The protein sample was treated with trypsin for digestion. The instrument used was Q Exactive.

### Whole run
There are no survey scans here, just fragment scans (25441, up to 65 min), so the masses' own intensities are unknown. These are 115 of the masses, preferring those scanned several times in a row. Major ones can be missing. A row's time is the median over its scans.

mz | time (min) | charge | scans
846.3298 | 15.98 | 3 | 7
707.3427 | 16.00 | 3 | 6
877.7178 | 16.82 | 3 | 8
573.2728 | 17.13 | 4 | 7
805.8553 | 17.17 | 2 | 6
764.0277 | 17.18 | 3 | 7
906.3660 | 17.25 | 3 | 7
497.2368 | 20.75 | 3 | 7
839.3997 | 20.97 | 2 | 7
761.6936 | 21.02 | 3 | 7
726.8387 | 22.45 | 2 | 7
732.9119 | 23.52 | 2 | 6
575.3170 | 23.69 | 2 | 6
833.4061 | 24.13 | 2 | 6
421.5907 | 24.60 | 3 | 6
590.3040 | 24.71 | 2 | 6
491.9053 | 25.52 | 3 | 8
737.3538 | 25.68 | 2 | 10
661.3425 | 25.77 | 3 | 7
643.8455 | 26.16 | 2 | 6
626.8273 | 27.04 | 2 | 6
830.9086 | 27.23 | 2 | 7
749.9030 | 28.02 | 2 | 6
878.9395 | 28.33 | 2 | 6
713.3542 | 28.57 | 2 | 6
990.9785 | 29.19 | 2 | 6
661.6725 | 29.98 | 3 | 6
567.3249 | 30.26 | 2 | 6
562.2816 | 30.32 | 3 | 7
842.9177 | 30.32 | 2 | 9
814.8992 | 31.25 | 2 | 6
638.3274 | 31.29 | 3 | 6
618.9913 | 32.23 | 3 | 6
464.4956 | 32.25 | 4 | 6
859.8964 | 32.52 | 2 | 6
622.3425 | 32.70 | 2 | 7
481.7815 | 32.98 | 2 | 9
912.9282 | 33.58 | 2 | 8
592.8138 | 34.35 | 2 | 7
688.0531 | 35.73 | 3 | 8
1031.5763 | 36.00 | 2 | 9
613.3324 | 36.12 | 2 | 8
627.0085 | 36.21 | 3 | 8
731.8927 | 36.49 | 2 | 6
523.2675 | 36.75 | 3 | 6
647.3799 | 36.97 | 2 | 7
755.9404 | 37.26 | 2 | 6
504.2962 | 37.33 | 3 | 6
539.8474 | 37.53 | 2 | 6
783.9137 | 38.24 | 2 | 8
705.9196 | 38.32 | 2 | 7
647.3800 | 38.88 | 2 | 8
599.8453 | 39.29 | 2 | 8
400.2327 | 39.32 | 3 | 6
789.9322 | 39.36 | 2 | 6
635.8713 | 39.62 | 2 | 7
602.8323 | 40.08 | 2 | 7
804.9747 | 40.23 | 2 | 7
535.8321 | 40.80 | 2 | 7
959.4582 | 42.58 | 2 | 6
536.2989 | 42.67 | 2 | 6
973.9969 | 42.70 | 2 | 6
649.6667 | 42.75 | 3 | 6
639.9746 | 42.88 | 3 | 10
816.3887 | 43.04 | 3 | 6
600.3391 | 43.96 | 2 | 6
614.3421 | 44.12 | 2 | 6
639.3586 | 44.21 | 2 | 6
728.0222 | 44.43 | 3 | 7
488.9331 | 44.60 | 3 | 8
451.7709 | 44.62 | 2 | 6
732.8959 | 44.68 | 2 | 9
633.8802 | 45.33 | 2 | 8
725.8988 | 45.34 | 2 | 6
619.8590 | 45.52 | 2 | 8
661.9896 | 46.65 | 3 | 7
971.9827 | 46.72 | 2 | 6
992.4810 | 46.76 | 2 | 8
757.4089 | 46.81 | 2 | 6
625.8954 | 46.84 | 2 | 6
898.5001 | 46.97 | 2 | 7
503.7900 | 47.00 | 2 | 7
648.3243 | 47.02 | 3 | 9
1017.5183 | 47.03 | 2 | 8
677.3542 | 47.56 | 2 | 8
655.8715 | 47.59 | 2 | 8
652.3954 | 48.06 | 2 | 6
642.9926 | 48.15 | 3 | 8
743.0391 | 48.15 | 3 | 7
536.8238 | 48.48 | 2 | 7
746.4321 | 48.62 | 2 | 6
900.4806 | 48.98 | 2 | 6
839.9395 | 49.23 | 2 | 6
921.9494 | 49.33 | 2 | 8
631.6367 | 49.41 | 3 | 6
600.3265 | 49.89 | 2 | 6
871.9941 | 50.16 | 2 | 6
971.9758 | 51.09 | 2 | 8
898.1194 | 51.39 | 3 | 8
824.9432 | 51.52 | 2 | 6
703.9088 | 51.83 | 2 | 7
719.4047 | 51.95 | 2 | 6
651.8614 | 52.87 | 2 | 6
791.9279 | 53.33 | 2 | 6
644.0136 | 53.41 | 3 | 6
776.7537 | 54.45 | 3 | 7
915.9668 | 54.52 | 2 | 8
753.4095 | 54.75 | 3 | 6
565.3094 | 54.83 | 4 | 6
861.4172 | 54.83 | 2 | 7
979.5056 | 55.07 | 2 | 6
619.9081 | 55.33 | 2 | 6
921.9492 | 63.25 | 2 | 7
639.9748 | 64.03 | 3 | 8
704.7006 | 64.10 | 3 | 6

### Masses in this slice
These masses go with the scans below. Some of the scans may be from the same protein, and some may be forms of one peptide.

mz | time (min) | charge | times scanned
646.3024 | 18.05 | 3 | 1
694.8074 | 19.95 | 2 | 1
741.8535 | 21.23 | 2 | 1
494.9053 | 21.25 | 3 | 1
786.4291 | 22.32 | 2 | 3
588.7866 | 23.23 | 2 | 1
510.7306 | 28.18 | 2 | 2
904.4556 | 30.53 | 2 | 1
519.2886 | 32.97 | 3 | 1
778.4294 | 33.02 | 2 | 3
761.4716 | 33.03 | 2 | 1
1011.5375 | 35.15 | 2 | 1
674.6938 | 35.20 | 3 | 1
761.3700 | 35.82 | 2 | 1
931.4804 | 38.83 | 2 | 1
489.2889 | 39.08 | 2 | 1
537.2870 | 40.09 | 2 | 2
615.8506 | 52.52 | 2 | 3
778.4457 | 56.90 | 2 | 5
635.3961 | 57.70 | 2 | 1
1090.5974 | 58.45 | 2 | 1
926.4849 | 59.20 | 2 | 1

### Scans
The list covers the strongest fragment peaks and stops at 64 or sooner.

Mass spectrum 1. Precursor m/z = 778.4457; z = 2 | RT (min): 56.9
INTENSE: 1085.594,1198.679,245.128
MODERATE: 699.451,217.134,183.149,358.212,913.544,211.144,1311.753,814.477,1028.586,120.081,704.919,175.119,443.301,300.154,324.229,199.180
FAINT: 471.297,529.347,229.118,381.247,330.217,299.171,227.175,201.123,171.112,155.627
Peak labels: y(1) 175.119 | y(5) 529.347 | y(7) 699.451 | y(8) 814.477 | y(9) 913.544 | y(11) 1085.594 | y(12) 1198.679 | y(13) 1311.753 | b(2) 245.128 | b(3) 358.212 | b(4) 471.297 | a(2) 217.134 | a(3) 330.217 | a(4) 443.301 | int(IG) 171.112 | int(PI-28) 183.149 | int(II-28) 199.180 | int(PI) 211.144 | int(II) 227.175 | int(PII) 324.229 | int(PIIG) 381.247 | F immonium 120.081
Likeliest peptide: FPIIGDVDGLGLALR
Confidence in the match: 0.99

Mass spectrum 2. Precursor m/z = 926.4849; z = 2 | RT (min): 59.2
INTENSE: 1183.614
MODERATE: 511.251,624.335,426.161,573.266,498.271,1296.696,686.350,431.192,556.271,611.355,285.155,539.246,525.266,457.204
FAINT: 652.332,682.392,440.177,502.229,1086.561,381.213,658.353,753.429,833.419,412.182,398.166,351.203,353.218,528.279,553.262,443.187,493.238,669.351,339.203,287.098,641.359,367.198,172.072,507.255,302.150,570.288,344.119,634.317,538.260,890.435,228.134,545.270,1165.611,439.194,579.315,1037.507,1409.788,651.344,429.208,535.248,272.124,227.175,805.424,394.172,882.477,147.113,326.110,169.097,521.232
Peak labels: y(1) 147.113 | y(3) 351.203 | y(4) 498.271 | y(5) 611.355 | y(6) 682.392 | y(7) 753.429 | y(8) 882.477 | y(10) 1086.561 | y(11) 1183.614 | y(12) 1296.696 | y(13) 1409.788 | b(3) 272.124 | b(5) 443.187 | b(6) 556.271 | b(7) 669.351 | y(11)-18 1165.611 | b(5)-17 426.161 | b(6)-18 538.260 | b(6)-17 539.246 | b(7)-18 651.344 | b(7)-17 652.332 | b(9)-18 805.424 | a(6) 528.279 | a(7) 641.359 | int(GN) 172.072 | int(LL) 227.175 | int(NL) 228.134 | int(GNL) 285.155 | int(DGN) 287.098 | int(PGF) 302.150 | int(GDGN) 344.119 | int(PGFE) 431.192 | int(PGFEA) 502.229 | int(PGFEAA) 573.266
Likeliest peptide: VGDGNLLPGFEAALFGFK
Confidence in the match: 0.99

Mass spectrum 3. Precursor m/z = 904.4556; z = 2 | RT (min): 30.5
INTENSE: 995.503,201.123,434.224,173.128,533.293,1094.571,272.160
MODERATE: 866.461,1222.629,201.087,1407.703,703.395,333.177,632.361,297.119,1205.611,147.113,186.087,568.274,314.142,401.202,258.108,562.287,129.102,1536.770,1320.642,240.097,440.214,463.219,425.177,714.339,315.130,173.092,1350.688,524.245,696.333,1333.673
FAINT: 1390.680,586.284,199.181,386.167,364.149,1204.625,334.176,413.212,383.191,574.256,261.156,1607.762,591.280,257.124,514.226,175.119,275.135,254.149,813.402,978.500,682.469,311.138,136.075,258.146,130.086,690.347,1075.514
Peak labels: y(1) 147.113 | y(3) 333.177 | y(4) 434.224 | y(5) 533.293 | y(6) 632.361 | y(7) 703.395 | y(8) 866.461 | y(9) 995.503 | y(10) 1094.571 | y(11) 1222.629 | y(12) 1350.688 | y(13) 1407.703 | b(2) 201.123 | b(3) 272.160 | b(4) 401.202 | b(6) 586.284 | b(7) 714.339 | b(8) 813.402 | y(1)-18 129.102 | y(1)-17 130.086 | y(2)-18 258.146 | y(11)-18 1204.625 | y(11)-17 1205.611 | y(12)-17 1333.673 | y(13)-17 1390.680 | b(3)-18 254.149 | b(4)-18 383.191 | b(5)-18 440.214 | b(6)-18 568.274 | b(7)-18 696.333 | a(2) 173.128 | int(AE-28) 173.092 | int(GQ) 186.087 | int(AE) 201.087 | int(AEG-18) 240.097 | int(QQ) 257.124 | int(AEG) 258.108 | int(EGQ-18) 297.119 | int(EGQ) 315.130 | int(YAV) 334.176 | int(EYA) 364.149 | int(AEGQ) 386.167 | int(GQQV) 413.212 | int(VEYA) 463.219 | Y immonium 136.075
Likeliest peptide: SLAEGQQVEYAVVTGEK
Confidence in the match: 0.99

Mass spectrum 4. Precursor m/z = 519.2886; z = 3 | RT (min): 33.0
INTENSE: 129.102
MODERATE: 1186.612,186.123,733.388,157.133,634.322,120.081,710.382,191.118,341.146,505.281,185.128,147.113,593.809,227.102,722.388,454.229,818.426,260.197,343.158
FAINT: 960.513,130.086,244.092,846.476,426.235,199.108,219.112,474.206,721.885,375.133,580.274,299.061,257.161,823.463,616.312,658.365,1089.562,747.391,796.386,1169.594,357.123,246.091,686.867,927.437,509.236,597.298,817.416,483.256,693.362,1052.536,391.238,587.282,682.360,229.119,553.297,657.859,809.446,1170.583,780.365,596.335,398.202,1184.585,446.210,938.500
Peak labels: y(1) 147.113 | y(2) 260.197 | y(3) 391.238 | y(4) 505.281 | y(5) 634.322 | y(6) 733.388 | y(7) 846.476 | y(8) 960.513 | y(9) 1089.562 | y(10) 1186.612 | y(10)(2+) 593.809 | y(11)(2+) 657.859 | y(13)(2+) 721.885 | b(2) 185.128 | b(6) 596.335 | b(7) 710.382 | b(8) 823.463 | y(1)-18 129.102 | y(1)-17 130.086 | y(5)-18 616.312 | y(10)-17 1169.594 | b(7)-17 693.362 | a(2) 157.133 | int(GK) 186.123 | int(PE-28) 199.108 | int(PE) 227.102 | int(VE) 229.119 | int(EN) 244.092 | int(NM) 246.091 | int(AGK) 257.161 | int(PEN) 341.146 | int(VEN) 343.158 | int(ENM-18) 357.123 | int(ENM) 375.133 | int(PENI) 454.229 | int(PENIV) 553.297 | y(13)(2+) 13C 722.388
Likeliest peptide: IAGKPENIVENMIK
Confidence in the match: 0.99

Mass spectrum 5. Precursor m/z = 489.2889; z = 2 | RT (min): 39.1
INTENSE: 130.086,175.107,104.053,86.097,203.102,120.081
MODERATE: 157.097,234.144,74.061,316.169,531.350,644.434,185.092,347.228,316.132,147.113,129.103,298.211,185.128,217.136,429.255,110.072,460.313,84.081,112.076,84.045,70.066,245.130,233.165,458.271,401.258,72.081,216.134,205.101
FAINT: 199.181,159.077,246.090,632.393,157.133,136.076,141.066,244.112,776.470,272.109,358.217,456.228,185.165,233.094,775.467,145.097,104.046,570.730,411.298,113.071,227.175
Peak labels: y(1) 147.113 | y(2) 234.144 | y(3) 347.228 | y(4) 460.313 | y(5) 531.350 | y(6) 644.434 | y(7) 775.467 | b(2) 203.102 | y(1)-18 129.103 | y(1)-17 130.086 | y(2)-18 216.134 | b(2)-18 185.092 | b(3)-18 316.132 | a(1) 74.061 | a(2) 175.107 | int(LA-28) 157.133 | int(LA) 185.128 | int(LL-28) 199.181 | int(TM-28) 205.101 | int(ML-28) 217.136 | int(LL) 227.175 | int(TM) 233.094 | int(ML) 245.130 | int(LAL) 298.211 | int(MLA) 316.169 | int(LALL) 411.298 | int(MLAL) 429.255 | K-17 immonium 84.081 | L/I immonium 86.097 | M immonium 104.053
Likeliest peptide: TTMLALLSK
Confidence in the match: 0.99

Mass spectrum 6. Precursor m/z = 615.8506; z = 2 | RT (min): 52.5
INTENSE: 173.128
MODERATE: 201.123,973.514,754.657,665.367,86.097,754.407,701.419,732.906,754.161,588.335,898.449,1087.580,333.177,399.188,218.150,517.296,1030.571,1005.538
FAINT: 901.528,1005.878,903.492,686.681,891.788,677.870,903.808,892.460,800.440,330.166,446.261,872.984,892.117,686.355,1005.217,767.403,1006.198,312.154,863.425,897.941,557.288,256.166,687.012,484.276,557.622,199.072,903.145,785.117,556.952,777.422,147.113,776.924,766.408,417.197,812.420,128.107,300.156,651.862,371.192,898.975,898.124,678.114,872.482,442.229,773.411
Peak labels: y(1) 147.113 | y(2) 218.150 | y(3) 333.177 | y(4) 446.261 | y(5) 517.296 | y(6) 588.335 | y(7) 701.419 | y(9) 901.528 | y(10) 1030.571 | b(2) 201.123 | b(3) 330.166 | b(4) 417.197 | b(3)-18 312.154 | b(4)-18 399.188 | a(2) 173.128 | int(IAA) 256.166 | int(AID) 300.156 | int(AAID) 371.192 | L/I immonium 86.097
Likeliest peptide: SIESIIAAIDAK
Confidence in the match: 0.99

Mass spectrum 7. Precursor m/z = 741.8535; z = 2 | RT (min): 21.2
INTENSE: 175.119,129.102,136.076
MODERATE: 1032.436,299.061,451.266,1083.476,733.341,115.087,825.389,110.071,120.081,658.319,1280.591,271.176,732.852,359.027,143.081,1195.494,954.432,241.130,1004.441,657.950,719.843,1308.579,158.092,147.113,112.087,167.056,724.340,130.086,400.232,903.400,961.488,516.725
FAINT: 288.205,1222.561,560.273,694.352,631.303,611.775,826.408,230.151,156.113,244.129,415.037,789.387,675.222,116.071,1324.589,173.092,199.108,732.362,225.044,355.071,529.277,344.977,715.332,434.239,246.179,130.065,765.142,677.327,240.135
Peak labels: y(1) 175.119 | y(2) 288.205 | y(3) 451.266 | y(5) 694.352 | y(6) 825.389 | y(7) 954.432 | y(8) 1083.476 | b(2) 143.081 | b(3) 244.129 | b(4) 400.232 | b(5) 529.277 | b(6) 658.319 | b(8) 903.400 | b(9) 1032.436 | b(9)(2+) 516.725 | b(10) 1195.494 | b(11) 1308.579 | y(1)-17 158.092 | y(2)-17 271.176 | y(3)-17 434.239 | y(5)-17 677.327 | y(9)-17 1222.561 | y(9)-17(2+) 611.775 | a(2) 115.087 | a(9) 1004.441 | a(11) 1280.591 | parent-18(2+) 732.852 | parent-17(2+) 733.341 | int(AT) 173.092 | R-17 immonium 112.087 | Y immonium 136.076
Likeliest peptide: AATREEMNEYLR
Confidence in the match: 0.99

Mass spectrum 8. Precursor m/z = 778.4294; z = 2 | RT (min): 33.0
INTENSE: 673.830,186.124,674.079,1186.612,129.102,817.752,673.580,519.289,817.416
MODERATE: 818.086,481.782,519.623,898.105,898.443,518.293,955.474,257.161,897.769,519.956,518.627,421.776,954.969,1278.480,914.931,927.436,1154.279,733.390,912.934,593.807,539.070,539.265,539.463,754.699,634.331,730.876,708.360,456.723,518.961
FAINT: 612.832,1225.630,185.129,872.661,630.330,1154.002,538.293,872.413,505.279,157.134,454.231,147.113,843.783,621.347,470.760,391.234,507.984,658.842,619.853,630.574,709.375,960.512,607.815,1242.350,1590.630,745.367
The same neutral mass as scan 4, at another charge and at about the same time. The peaks in common include that scan's y(1), y(3), y(4), y(5), y(6), y(8), y(10) and y(10)(2+).
Peak labels: y(1) 147.113 | y(3) 391.234 | y(4) 505.279 | y(5) 634.331 | y(6) 733.390 | y(8) 960.512 | y(10) 1186.612 | y(10)(2+) 593.807 | b(2) 185.129 | y(1)-18 129.102 | a(2) 157.134
Likeliest peptide: IAGKPENIVENMIK
Confidence in the match: 0.90

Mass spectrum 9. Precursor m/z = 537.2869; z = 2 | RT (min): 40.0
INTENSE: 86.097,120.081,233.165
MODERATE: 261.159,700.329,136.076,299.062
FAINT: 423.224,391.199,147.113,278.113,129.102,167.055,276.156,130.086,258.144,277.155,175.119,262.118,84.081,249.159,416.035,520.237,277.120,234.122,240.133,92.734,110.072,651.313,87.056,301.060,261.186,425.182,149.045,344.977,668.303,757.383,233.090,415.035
Peak labels: y(1) 147.113 | y(2) 276.156 | y(3) 423.224 | y(5) 700.329 | b(2) 261.159 | y(1)-18 129.102 | y(1)-17 130.086 | y(2)-18 258.144 | y(4)-17 520.237 | a(2) 233.165 | int(NF-28) 234.122 | int(LY-28) 249.159 | int(NF) 262.118 | int(FE) 277.120 | int(LY) 277.155 | int(YN) 278.113 | int(LYN) 391.199 | int(YNF) 425.182 | K-17 immonium 84.081 | L/I immonium 86.097 | N immonium 87.056 | F immonium 120.081 | Y immonium 136.076
Likeliest peptide: LFLYNFEK
Confidence in the match: 0.98

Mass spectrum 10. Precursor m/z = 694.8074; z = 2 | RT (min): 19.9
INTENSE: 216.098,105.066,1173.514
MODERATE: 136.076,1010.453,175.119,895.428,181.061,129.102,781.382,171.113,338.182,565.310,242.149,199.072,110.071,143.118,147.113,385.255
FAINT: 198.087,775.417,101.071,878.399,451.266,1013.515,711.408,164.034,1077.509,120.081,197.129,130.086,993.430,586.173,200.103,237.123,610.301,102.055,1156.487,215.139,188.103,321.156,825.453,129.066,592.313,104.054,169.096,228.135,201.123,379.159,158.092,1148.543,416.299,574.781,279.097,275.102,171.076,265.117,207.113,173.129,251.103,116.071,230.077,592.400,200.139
Peak labels: y(1) 175.119 | y(2) 338.182 | y(3) 451.266 | y(4) 565.310 | y(6) 781.382 | y(7) 895.428 | y(8) 1010.453 | y(9) 1173.514 | b(2) 216.098 | b(3) 379.159 | y(1)-17 158.092 | y(2)-17 321.156 | y(7)-17 878.399 | y(8)-17 993.430 | y(9)-17 1156.487 | b(2)-18 198.087 | b(2)-17 199.072 | a(2) 188.103 | int(NL-28) 200.139 | int(NL) 228.135 | int(DN) 230.077 | int(YD-28) 251.103 | int(YD) 279.097 | Q immonium 101.071 | E immonium 102.055 | Y immonium 136.076
Likeliest peptide: SQYDNSENLYR
Confidence in the match: 0.99

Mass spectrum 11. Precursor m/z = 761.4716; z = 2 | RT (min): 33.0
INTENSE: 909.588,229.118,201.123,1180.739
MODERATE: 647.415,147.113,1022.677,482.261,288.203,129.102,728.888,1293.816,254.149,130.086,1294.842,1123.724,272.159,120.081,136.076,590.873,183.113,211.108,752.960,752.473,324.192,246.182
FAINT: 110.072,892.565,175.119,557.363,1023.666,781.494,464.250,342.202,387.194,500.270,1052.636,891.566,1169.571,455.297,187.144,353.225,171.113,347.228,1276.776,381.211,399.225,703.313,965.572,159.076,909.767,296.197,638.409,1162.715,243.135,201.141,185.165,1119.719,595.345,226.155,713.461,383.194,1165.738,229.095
Peak labels: y(1) 147.113 | y(2) 246.182 | y(3) 347.228 | y(5) 557.363 | y(6) 713.461 | y(8) 909.588 | y(8)(2+) 455.297 | y(9) 1022.677 | y(10) 1123.724 | y(11) 1180.739 | y(11)(2+) 590.873 | y(12) 1293.816 | y(12)(2+) 647.415 | b(2) 229.118 | b(3) 342.202 | b(4) 399.225 | b(5) 500.270 | b(9) 965.572 | b(12) 1276.776 | y(1)-18 129.102 | y(1)-17 130.086 | y(8)-18 891.566 | y(8)-17 892.565 | y(11)-18 1162.715 | y(12)-18(2+) 638.409 | b(2)-18 211.108 | b(3)-18 324.192 | b(4)-18 381.211 | b(5)-18 482.261 | b(6)-18 595.345 | a(2) 201.123 | parent-18(2+) 752.473 | parent-17(2+) 752.960 | int(GT) 159.076 | int(IG) 171.113 | int(IGT-18) 254.149 | int(IGT) 272.159
Likeliest peptide: EVIGTLPVRPLTVK
Confidence in the match: 0.50
Runners-up: EVLGTLPVRPLTVK, probability 0.50
The sequence fits with Ile and with Leu.

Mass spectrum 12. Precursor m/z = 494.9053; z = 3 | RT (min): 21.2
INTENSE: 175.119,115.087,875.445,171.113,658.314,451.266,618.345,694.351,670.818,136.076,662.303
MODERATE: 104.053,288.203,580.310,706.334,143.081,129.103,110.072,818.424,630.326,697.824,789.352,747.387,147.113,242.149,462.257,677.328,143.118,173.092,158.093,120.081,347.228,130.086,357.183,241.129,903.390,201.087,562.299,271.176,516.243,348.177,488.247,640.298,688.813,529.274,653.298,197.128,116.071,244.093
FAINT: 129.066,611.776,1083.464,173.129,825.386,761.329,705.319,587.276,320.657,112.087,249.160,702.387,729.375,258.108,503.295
Same neutral mass as scan 7, in a different charge state and at about the same time. Shared peaks include scan 7's b(6), b(8), y(1), y(2), y(3), y(5), y(6) and y(8).
Peak labels: y(1) 175.119 | y(2) 288.203 | y(3) 451.266 | y(4) 580.310 | y(5) 694.351 | y(6) 825.386 | y(8) 1083.464 | y(10)(2+) 670.818 | y(11)(2+) 706.334 | b(2) 143.081 | b(5) 529.274 | b(6) 658.314 | b(7) 789.352 | b(8) 903.390 | y(1)-17 158.093 | y(2)-17 271.176 | y(4)-18 562.299 | y(5)-17 677.328 | y(9)-17(2+) 611.776 | y(10)-17(2+) 662.303 | y(11)-17(2+) 697.824 | b(6)-18 640.298 | b(6)-18(2+) 320.657 | a(2) 115.087 | int(AT) 173.092 | int(NE) 244.093 | int(TREE) 516.243 | M immonium 104.053 | R-17 immonium 112.087 | Y immonium 136.076
Likeliest peptide: AATREEMNEYLR
Confidence in the match: 0.99

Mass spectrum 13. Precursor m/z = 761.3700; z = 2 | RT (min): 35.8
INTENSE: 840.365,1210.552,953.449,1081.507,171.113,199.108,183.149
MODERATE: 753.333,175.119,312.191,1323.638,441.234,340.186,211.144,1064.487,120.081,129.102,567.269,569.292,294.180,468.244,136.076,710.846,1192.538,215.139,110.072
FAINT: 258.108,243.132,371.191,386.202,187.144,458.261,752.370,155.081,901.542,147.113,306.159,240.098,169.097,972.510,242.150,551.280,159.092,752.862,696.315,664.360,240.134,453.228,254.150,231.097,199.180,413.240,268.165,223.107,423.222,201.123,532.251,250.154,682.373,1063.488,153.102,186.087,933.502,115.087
Peak labels: y(1) 175.119 | y(2) 306.159 | y(3) 453.228 | y(4) 567.269 | y(5) 696.315 | y(6) 753.333 | y(7) 840.365 | y(8) 953.449 | y(9) 1081.507 | y(10) 1210.552 | y(11) 1323.638 | y(12)(2+) 710.846 | b(2) 199.108 | b(3) 312.191 | b(4) 441.234 | b(5) 569.292 | b(6) 682.373 | y(9)-18 1063.488 | y(9)-17 1064.487 | y(9)-18(2+) 532.251 | y(10)-18 1192.538 | b(3)-18 294.180 | b(4)-18 423.222 | b(5)-18 551.280 | b(6)-18 664.360 | a(2) 171.113 | a(4) 413.240 | parent-18(2+) 752.370 | parent-17(2+) 752.862 | int(PI-28) 183.149 | int(LS) 201.123 | int(PI) 211.144 | int(IE-28) 215.139 | int(EQ-18) 240.098 | int(QL) 242.150 | int(IE) 243.132 | int(EQ) 258.108 | int(PIE) 340.186 | int(IEQ) 371.191 | int(QLSG) 386.202 | int(PIEQ) 468.244 | F immonium 120.081
Likeliest peptide: TPIEQLSGENFMR
Confidence in the match: 0.99

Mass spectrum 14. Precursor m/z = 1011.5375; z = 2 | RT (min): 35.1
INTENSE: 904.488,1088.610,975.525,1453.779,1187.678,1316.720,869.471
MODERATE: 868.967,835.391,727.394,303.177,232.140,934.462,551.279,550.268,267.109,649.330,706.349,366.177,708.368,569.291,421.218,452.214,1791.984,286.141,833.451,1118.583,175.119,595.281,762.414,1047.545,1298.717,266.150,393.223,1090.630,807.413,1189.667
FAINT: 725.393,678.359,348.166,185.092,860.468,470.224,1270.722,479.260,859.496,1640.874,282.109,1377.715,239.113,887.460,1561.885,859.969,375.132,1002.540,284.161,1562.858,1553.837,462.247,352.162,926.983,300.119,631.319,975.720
Peak labels: y(1) 175.119 | y(2) 303.177 | y(4) 595.281 | y(5) 708.368 | y(7) 904.488 | y(8) 975.525 | y(9) 1088.610 | y(10) 1187.678 | y(11) 1316.720 | y(12) 1453.779 | y(12)(2+) 727.394 | y(15)(2+) 868.967 | b(3) 286.141 | b(5) 470.224 | b(6) 569.291 | b(7) 706.349 | b(8) 835.391 | b(9) 934.462 | b(10) 1047.545 | b(11) 1118.583 | y(7)-17 887.460 | y(11)-18 1298.717 | y(15)-18(2+) 859.969 | b(5)-18 452.214 | b(6)-18 551.279 | a(7) 678.359 | int(PS) 185.092 | int(HE-28) 239.113 | int(PSV-18) 266.150 | int(HE) 267.109 | int(DPS-18) 282.109 | int(PSV) 284.161 | int(DPS) 300.119 | int(VHE-18) 348.166 | int(VHE) 366.177 | int(PSVH) 421.218 | int(HEVL) 479.260 | int(PSVHEV) 649.330 | y(15)-18(2+) 13C 860.468 | y(15)(2+) 13C 869.471
Likeliest peptide: VADPSVHEVLAPVIYEQR
Confidence in the match: 0.99

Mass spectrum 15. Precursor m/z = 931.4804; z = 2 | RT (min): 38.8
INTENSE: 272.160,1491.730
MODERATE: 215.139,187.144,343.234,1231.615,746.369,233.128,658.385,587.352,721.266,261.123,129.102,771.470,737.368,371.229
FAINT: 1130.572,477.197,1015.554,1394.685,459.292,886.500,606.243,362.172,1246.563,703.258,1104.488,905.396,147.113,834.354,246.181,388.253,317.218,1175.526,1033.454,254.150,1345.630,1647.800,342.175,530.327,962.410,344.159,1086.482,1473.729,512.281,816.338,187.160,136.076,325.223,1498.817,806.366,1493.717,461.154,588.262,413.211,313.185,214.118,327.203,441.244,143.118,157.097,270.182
Peak labels: y(1) 147.113 | y(2) 246.181 | y(3) 317.218 | y(4) 388.253 | y(5) 459.292 | y(6) 530.327 | y(7) 587.352 | y(8) 658.385 | y(9) 771.470 | y(10) 886.500 | y(12) 1130.572 | y(13) 1231.615 | y(14) 1394.685 | y(15) 1491.730 | y(15)(2+) 746.369 | b(2) 215.139 | b(3) 272.160 | b(4) 371.229 | y(1)-18 129.102 | y(15)-18 1473.729 | y(15)-18(2+) 737.368 | b(3)-18 254.150 | a(2) 187.144 | a(4) 343.234 | int(GV) 157.097 | int(AAA) 214.118 | int(PY-28) 233.128 | int(PY) 261.123 | int(LGV) 270.182 | int(IAGA) 313.185 | int(PYT-18) 344.159 | int(PYT) 362.172 | int(TDED) 461.154 | int(PYTD) 477.197 | int(PYTDE) 606.243 | int(PYTDED) 721.266 | Y immonium 136.076
Likeliest peptide: TLGVPYTDEDIAGAAAAVK
Confidence in the match: 0.99

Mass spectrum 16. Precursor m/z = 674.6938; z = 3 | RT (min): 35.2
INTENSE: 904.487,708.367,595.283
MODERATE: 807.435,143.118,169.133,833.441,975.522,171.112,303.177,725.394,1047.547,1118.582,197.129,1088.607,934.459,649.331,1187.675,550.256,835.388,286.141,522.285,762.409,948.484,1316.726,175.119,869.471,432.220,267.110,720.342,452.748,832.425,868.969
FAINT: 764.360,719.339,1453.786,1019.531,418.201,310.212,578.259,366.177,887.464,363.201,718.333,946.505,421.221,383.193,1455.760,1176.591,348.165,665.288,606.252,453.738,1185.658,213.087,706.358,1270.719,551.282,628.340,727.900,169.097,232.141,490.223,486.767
The same neutral mass as scan 14, at another charge and at about the same time. Recurring here: scan 14's y(5), y(7), y(8), y(9), y(10), y(11), y(12) and y(15)(2+).
Peak labels: y(1) 175.119 | y(2) 303.177 | y(3) 432.220 | y(4) 595.283 | y(5) 708.367 | y(6) 807.435 | y(7) 904.487 | y(7)(2+) 452.748 | y(8) 975.522 | y(9) 1088.607 | y(10) 1187.675 | y(11) 1316.726 | y(12) 1453.786 | y(15)(2+) 868.969 | b(2) 171.112 | b(3) 286.141 | b(4) 383.193 | b(7) 706.358 | b(8) 835.388 | b(8)(2+) 418.201 | b(9) 934.459 | b(10) 1047.547 | b(11) 1118.582 | y(4)-17 578.259 | y(7)-17 887.464 | b(6)-18 551.282 | a(2) 143.118 | int(AP) 169.097 | int(PV-28) 169.133 | int(PV) 197.129 | int(DP) 213.087 | int(HE) 267.110 | int(PVI) 310.212 | int(VHE-18) 348.165 | int(VHE) 366.177 | int(PSVH) 421.221 | int(PSVHEV) 649.331 | y(15)(2+) 13C 869.471
Likeliest peptide: VADPSVHEVLAPVIYEQR
Confidence in the match: 0.99

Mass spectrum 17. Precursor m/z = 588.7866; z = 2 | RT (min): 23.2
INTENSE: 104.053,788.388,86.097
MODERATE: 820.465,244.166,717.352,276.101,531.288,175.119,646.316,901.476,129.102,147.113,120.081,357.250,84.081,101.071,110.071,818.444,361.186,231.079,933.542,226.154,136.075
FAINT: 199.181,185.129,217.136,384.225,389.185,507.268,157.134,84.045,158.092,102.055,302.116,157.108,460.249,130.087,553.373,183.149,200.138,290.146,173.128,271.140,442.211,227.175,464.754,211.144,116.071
Peak labels: y(1) 175.119 | y(2) 290.146 | y(3) 361.186 | y(4) 460.249 | y(5) 531.288 | y(6) 646.316 | y(7) 717.352 | y(8) 788.388 | y(9) 901.476 | b(3) 276.101 | b(4) 389.185 | y(1)-18 157.108 | y(1)-17 158.092 | b(5)-18 442.211 | int(LA-28) 157.134 | int(LA) 185.129 | L/I immonium 86.097 | M immonium 104.053
Likeliest peptide: SGMLAADAVADR
Confidence in the match: 0.99

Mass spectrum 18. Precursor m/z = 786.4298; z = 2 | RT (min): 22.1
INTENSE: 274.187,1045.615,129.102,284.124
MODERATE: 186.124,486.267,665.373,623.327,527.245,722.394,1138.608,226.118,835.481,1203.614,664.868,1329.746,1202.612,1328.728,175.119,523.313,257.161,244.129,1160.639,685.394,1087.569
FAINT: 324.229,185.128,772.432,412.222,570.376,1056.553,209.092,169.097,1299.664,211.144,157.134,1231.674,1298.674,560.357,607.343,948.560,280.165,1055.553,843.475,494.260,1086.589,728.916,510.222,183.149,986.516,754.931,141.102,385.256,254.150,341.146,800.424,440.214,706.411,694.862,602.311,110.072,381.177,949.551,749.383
Against scan 8, this peptide measures about 16.00 Da heavier. Shared peaks include scan 8's b(2). Moved by the same mass: that scan's y(6) to 749.383, y(10) to 1202.612.
Peak labels: y(6) 749.383 | y(10) 1202.612 | b(2) 185.128 | y(1)-18 129.102 | y(10)-64 1138.608 | a(2) 157.134 | y(10) 13C 1203.614
Likeliest peptide: IAGKPENIVENM[Oxidation]IK
Confidence in the match: 0.60

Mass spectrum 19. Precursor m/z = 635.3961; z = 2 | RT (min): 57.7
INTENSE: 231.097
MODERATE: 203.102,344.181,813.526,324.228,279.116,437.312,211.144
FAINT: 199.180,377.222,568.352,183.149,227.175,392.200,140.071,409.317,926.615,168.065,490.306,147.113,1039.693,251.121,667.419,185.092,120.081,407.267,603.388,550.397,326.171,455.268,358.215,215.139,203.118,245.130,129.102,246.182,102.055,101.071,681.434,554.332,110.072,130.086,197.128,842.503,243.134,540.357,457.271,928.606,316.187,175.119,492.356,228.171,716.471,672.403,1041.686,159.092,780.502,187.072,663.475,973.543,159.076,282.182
Peak labels: y(1) 147.113 | y(2) 246.182 | y(3) 377.222 | y(4) 490.306 | y(5) 603.388 | y(6) 716.471 | y(7) 813.526 | y(7)(2+) 407.267 | y(8) 926.615 | y(9) 1039.693 | b(2) 231.097 | b(3) 344.181 | b(4) 457.271 | y(1)-18 129.102 | y(1)-17 130.086 | y(2)-18 228.171 | b(3)-18 326.171 | a(2) 203.102 | a(3) 316.187 | int(LP-28) 183.149 | int(IL-28) 199.180 | int(LP) 211.144 | int(EI-28) 215.139 | int(IL) 227.175 | int(EI) 243.134 | int(IM) 245.130 | int(ILP) 324.228 | int(LIM) 358.215 | int(ILPL) 437.312 | int(PLLIM) 568.352 | int(PLLIMV) 667.419 | E immonium 102.055
Likeliest peptide: TEILPLLIMVK
Confidence in the match: 0.99

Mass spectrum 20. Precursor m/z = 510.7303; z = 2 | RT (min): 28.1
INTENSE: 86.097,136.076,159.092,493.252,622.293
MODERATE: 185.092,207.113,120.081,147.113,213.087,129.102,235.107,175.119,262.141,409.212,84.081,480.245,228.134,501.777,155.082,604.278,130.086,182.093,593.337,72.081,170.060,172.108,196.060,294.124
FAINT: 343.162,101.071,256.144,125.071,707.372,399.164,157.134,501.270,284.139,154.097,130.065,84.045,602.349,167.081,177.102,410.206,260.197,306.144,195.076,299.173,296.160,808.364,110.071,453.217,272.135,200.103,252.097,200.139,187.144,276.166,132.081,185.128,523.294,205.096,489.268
Peak labels: y(1) 175.119 | y(4) 493.252 | y(5) 622.293 | y(7)(2+) 453.217 | b(2) 213.087 | b(3) 399.164 | y(2)-17 272.135 | y(5)-18 604.278 | b(2)-18 195.076 | a(2) 185.092 | E-18 immonium 84.045 | F immonium 120.081 | W immonium 159.092
Likeliest peptide: DPWEGFNR
Confidence in the match: 0.99

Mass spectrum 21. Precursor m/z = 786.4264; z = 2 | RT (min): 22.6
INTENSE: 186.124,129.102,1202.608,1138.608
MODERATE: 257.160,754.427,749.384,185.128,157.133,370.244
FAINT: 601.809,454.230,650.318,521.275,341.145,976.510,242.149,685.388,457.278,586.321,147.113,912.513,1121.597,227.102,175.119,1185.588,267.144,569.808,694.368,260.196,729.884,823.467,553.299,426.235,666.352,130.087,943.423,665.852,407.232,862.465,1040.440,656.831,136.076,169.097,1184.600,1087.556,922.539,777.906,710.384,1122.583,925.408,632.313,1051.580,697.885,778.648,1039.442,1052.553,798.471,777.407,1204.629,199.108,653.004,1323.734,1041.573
Compared with scan 8, the neutral mass is about 15.99 Da heavier. The peaks in common include scan 8's b(2) and y(1). Shifted by that mass: scan 8's y(3) to 407.232, y(4) to 521.275, y(5) to 650.318, y(6) to 749.384, y(8) to 976.510.
Peak labels: y(1) 147.113 | y(2) 260.196 | y(3) 407.232 | y(4) 521.275 | y(5) 650.318 | y(6) 749.384 | y(7) 862.465 | y(8) 976.510 | y(10) 1202.608 | y(10)(2+) 601.809 | y(11)(2+) 665.852 | y(12)(2+) 694.368 | y(13)(2+) 729.884 | b(2) 185.128 | b(3) 242.149 | b(4) 370.244 | b(7) 710.384 | b(8) 823.467 | b(9) 922.539 | b(10) 1051.580 | b(12)(2+) 656.831 | y(1)-18 129.102 | y(1)-17 130.087 | y(4)-64 457.278 | y(5)-64 586.321 | y(5)-18 632.313 | y(6)-64 685.388 | y(7)-64 798.471 | y(8)-64 912.513 | y(10)-64 1138.608 | y(10)-18 1184.600 | y(10)-17 1185.588 | y(10)-64(2+) 569.808 | y(12)-64 1323.734 | y(13)-64(2+) 697.885 | a(2) 157.133 | parent-64(2+) 754.427 | parent-17(2+) 777.906 | int(AGK) 257.160 | int(PEN) 341.145 | int(PENI) 454.230 | int(PENIV) 553.299 | y(11)(2+) 13C 666.352
Likeliest peptide: IAGKPENIVENM[Oxidation]IK
Confidence in the match: 0.99

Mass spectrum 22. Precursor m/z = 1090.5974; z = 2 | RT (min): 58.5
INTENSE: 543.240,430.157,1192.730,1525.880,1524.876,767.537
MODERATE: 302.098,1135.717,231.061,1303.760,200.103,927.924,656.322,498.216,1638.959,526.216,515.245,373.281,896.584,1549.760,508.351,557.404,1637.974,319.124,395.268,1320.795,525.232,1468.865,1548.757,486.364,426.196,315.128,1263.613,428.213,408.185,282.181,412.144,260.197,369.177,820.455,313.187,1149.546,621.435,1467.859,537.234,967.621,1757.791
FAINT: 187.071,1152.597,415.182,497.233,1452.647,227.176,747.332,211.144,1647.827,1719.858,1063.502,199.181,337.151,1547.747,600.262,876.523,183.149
Peak labels: y(2) 260.197 | y(3) 373.281 | y(4) 486.364 | y(5) 557.404 | y(7) 767.537 | y(8) 896.584 | y(9) 967.621 | y(11) 1135.717 | y(12) 1192.730 | y(13) 1320.795 | y(14) 1467.859 | y(15) 1524.876 | y(16) 1637.974 | b(2) 231.061 | b(3) 302.098 | b(4) 430.157 | b(5) 543.240 | b(6) 656.322 | y(13)-17 1303.760 | b(4)-18 412.144 | b(5)-18 525.232 | b(5)-17 526.216 | a(5) 515.245 | int(PI-28) 183.149 | int(DA) 187.071 | int(LI-28) 199.181 | int(AQ) 200.103 | int(PI) 211.144 | int(LI) 227.176 | int(PIA) 282.181 | int(AQL) 313.187 | int(DAQ) 315.128 | int(PAAE) 369.177 | int(PIAI) 395.268 | int(DAQL) 428.213 | int(PIAIL) 508.351 | int(PIAILL) 621.435 | y(14) 13C 1468.865 | y(15) 13C 1525.880
Likeliest peptide: DDAQLIGFQGPAAEPIAILLK
Confidence in the match: 0.99

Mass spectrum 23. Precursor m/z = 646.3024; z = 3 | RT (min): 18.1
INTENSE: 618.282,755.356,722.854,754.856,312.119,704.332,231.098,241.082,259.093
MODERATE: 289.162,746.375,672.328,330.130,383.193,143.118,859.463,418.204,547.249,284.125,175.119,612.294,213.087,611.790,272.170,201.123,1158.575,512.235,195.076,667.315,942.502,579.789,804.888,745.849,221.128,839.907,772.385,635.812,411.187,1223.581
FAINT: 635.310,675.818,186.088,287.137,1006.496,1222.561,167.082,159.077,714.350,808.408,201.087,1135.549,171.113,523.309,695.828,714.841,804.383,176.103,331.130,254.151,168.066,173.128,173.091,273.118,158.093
Peak labels: y(1) 175.119 | y(2) 289.162 | y(3) 418.204 | y(4) 547.249 | y(5) 618.282 | y(6) 746.375 | y(7) 859.463 | y(8) 1006.496 | y(9) 1135.549 | y(10) 1222.561 | y(10)(2+) 611.790 | y(11)(2+) 675.818 | y(12)(2+) 704.332 | y(13)(2+) 754.856 | y(14)(2+) 804.383 | y(15)(2+) 839.907 | b(2) 259.093 | b(3) 330.130 | b(13)(2+) 695.828 | y(1)-17 158.093 | y(8)-64 942.502 | y(10)-64 1158.575 | y(10)-64(2+) 579.789 | y(11)-17(2+) 667.315 | y(12)-64(2+) 672.328 | y(13)-64(2+) 722.854 | y(13)-18(2+) 745.849 | y(14)-64(2+) 772.385 | b(2)-18 241.082 | b(3)-18 312.119 | b(4)-18 411.187 | b(5)-18 512.235 | a(2) 231.098 | int(AV-28) 143.118 | int(TG) 159.077 | int(AV) 171.113 | int(EA-28) 173.091 | int(VT-28) 173.128 | int(GQ) 186.088 | int(EA) 201.087 | int(VT) 201.123 | int(GQS) 273.118 | int(TGQ) 287.137 | y(10)(2+) 13C 612.294 | y(13)(2+) 13C 755.356
Likeliest peptide: EEAVTGQSEM[Oxidation]LKAEENR
Confidence in the match: 0.99

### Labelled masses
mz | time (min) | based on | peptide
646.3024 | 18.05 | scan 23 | EEAVTGQSEM[Oxidation]LKAEENR
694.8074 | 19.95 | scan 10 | SQYDNSENLYR
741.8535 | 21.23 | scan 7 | AATREEMNEYLR
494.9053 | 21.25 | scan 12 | AATREEMNEYLR
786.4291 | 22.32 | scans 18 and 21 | IAGKPENIVENM[Oxidation]IK
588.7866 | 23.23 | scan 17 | SGMLAADAVADR
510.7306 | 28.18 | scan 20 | DPWEGFNR
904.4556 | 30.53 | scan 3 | SLAEGQQVEYAVVTGEK
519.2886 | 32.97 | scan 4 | IAGKPENIVENMIK
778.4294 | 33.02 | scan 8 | IAGKPENIVENMIK
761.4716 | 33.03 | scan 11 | EVIGTLPVRPLTVK (I or L uncertain)
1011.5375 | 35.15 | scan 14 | VADPSVHEVLAPVIYEQR
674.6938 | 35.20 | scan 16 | VADPSVHEVLAPVIYEQR
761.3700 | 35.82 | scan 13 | TPIEQLSGENFMR
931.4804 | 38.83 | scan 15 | TLGVPYTDEDIAGAAAAVK
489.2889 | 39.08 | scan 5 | TTMLALLSK
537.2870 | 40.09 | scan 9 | LFLYNFEK
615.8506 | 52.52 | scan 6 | SIESIIAAIDAK
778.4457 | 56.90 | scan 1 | FPIIGDVDGLGLALR
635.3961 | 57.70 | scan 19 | TEILPLLIMVK
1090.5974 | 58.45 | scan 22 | DDAQLIGFQGPAAEPIAILLK
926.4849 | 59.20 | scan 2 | VGDGNLLPGFEAALFGFK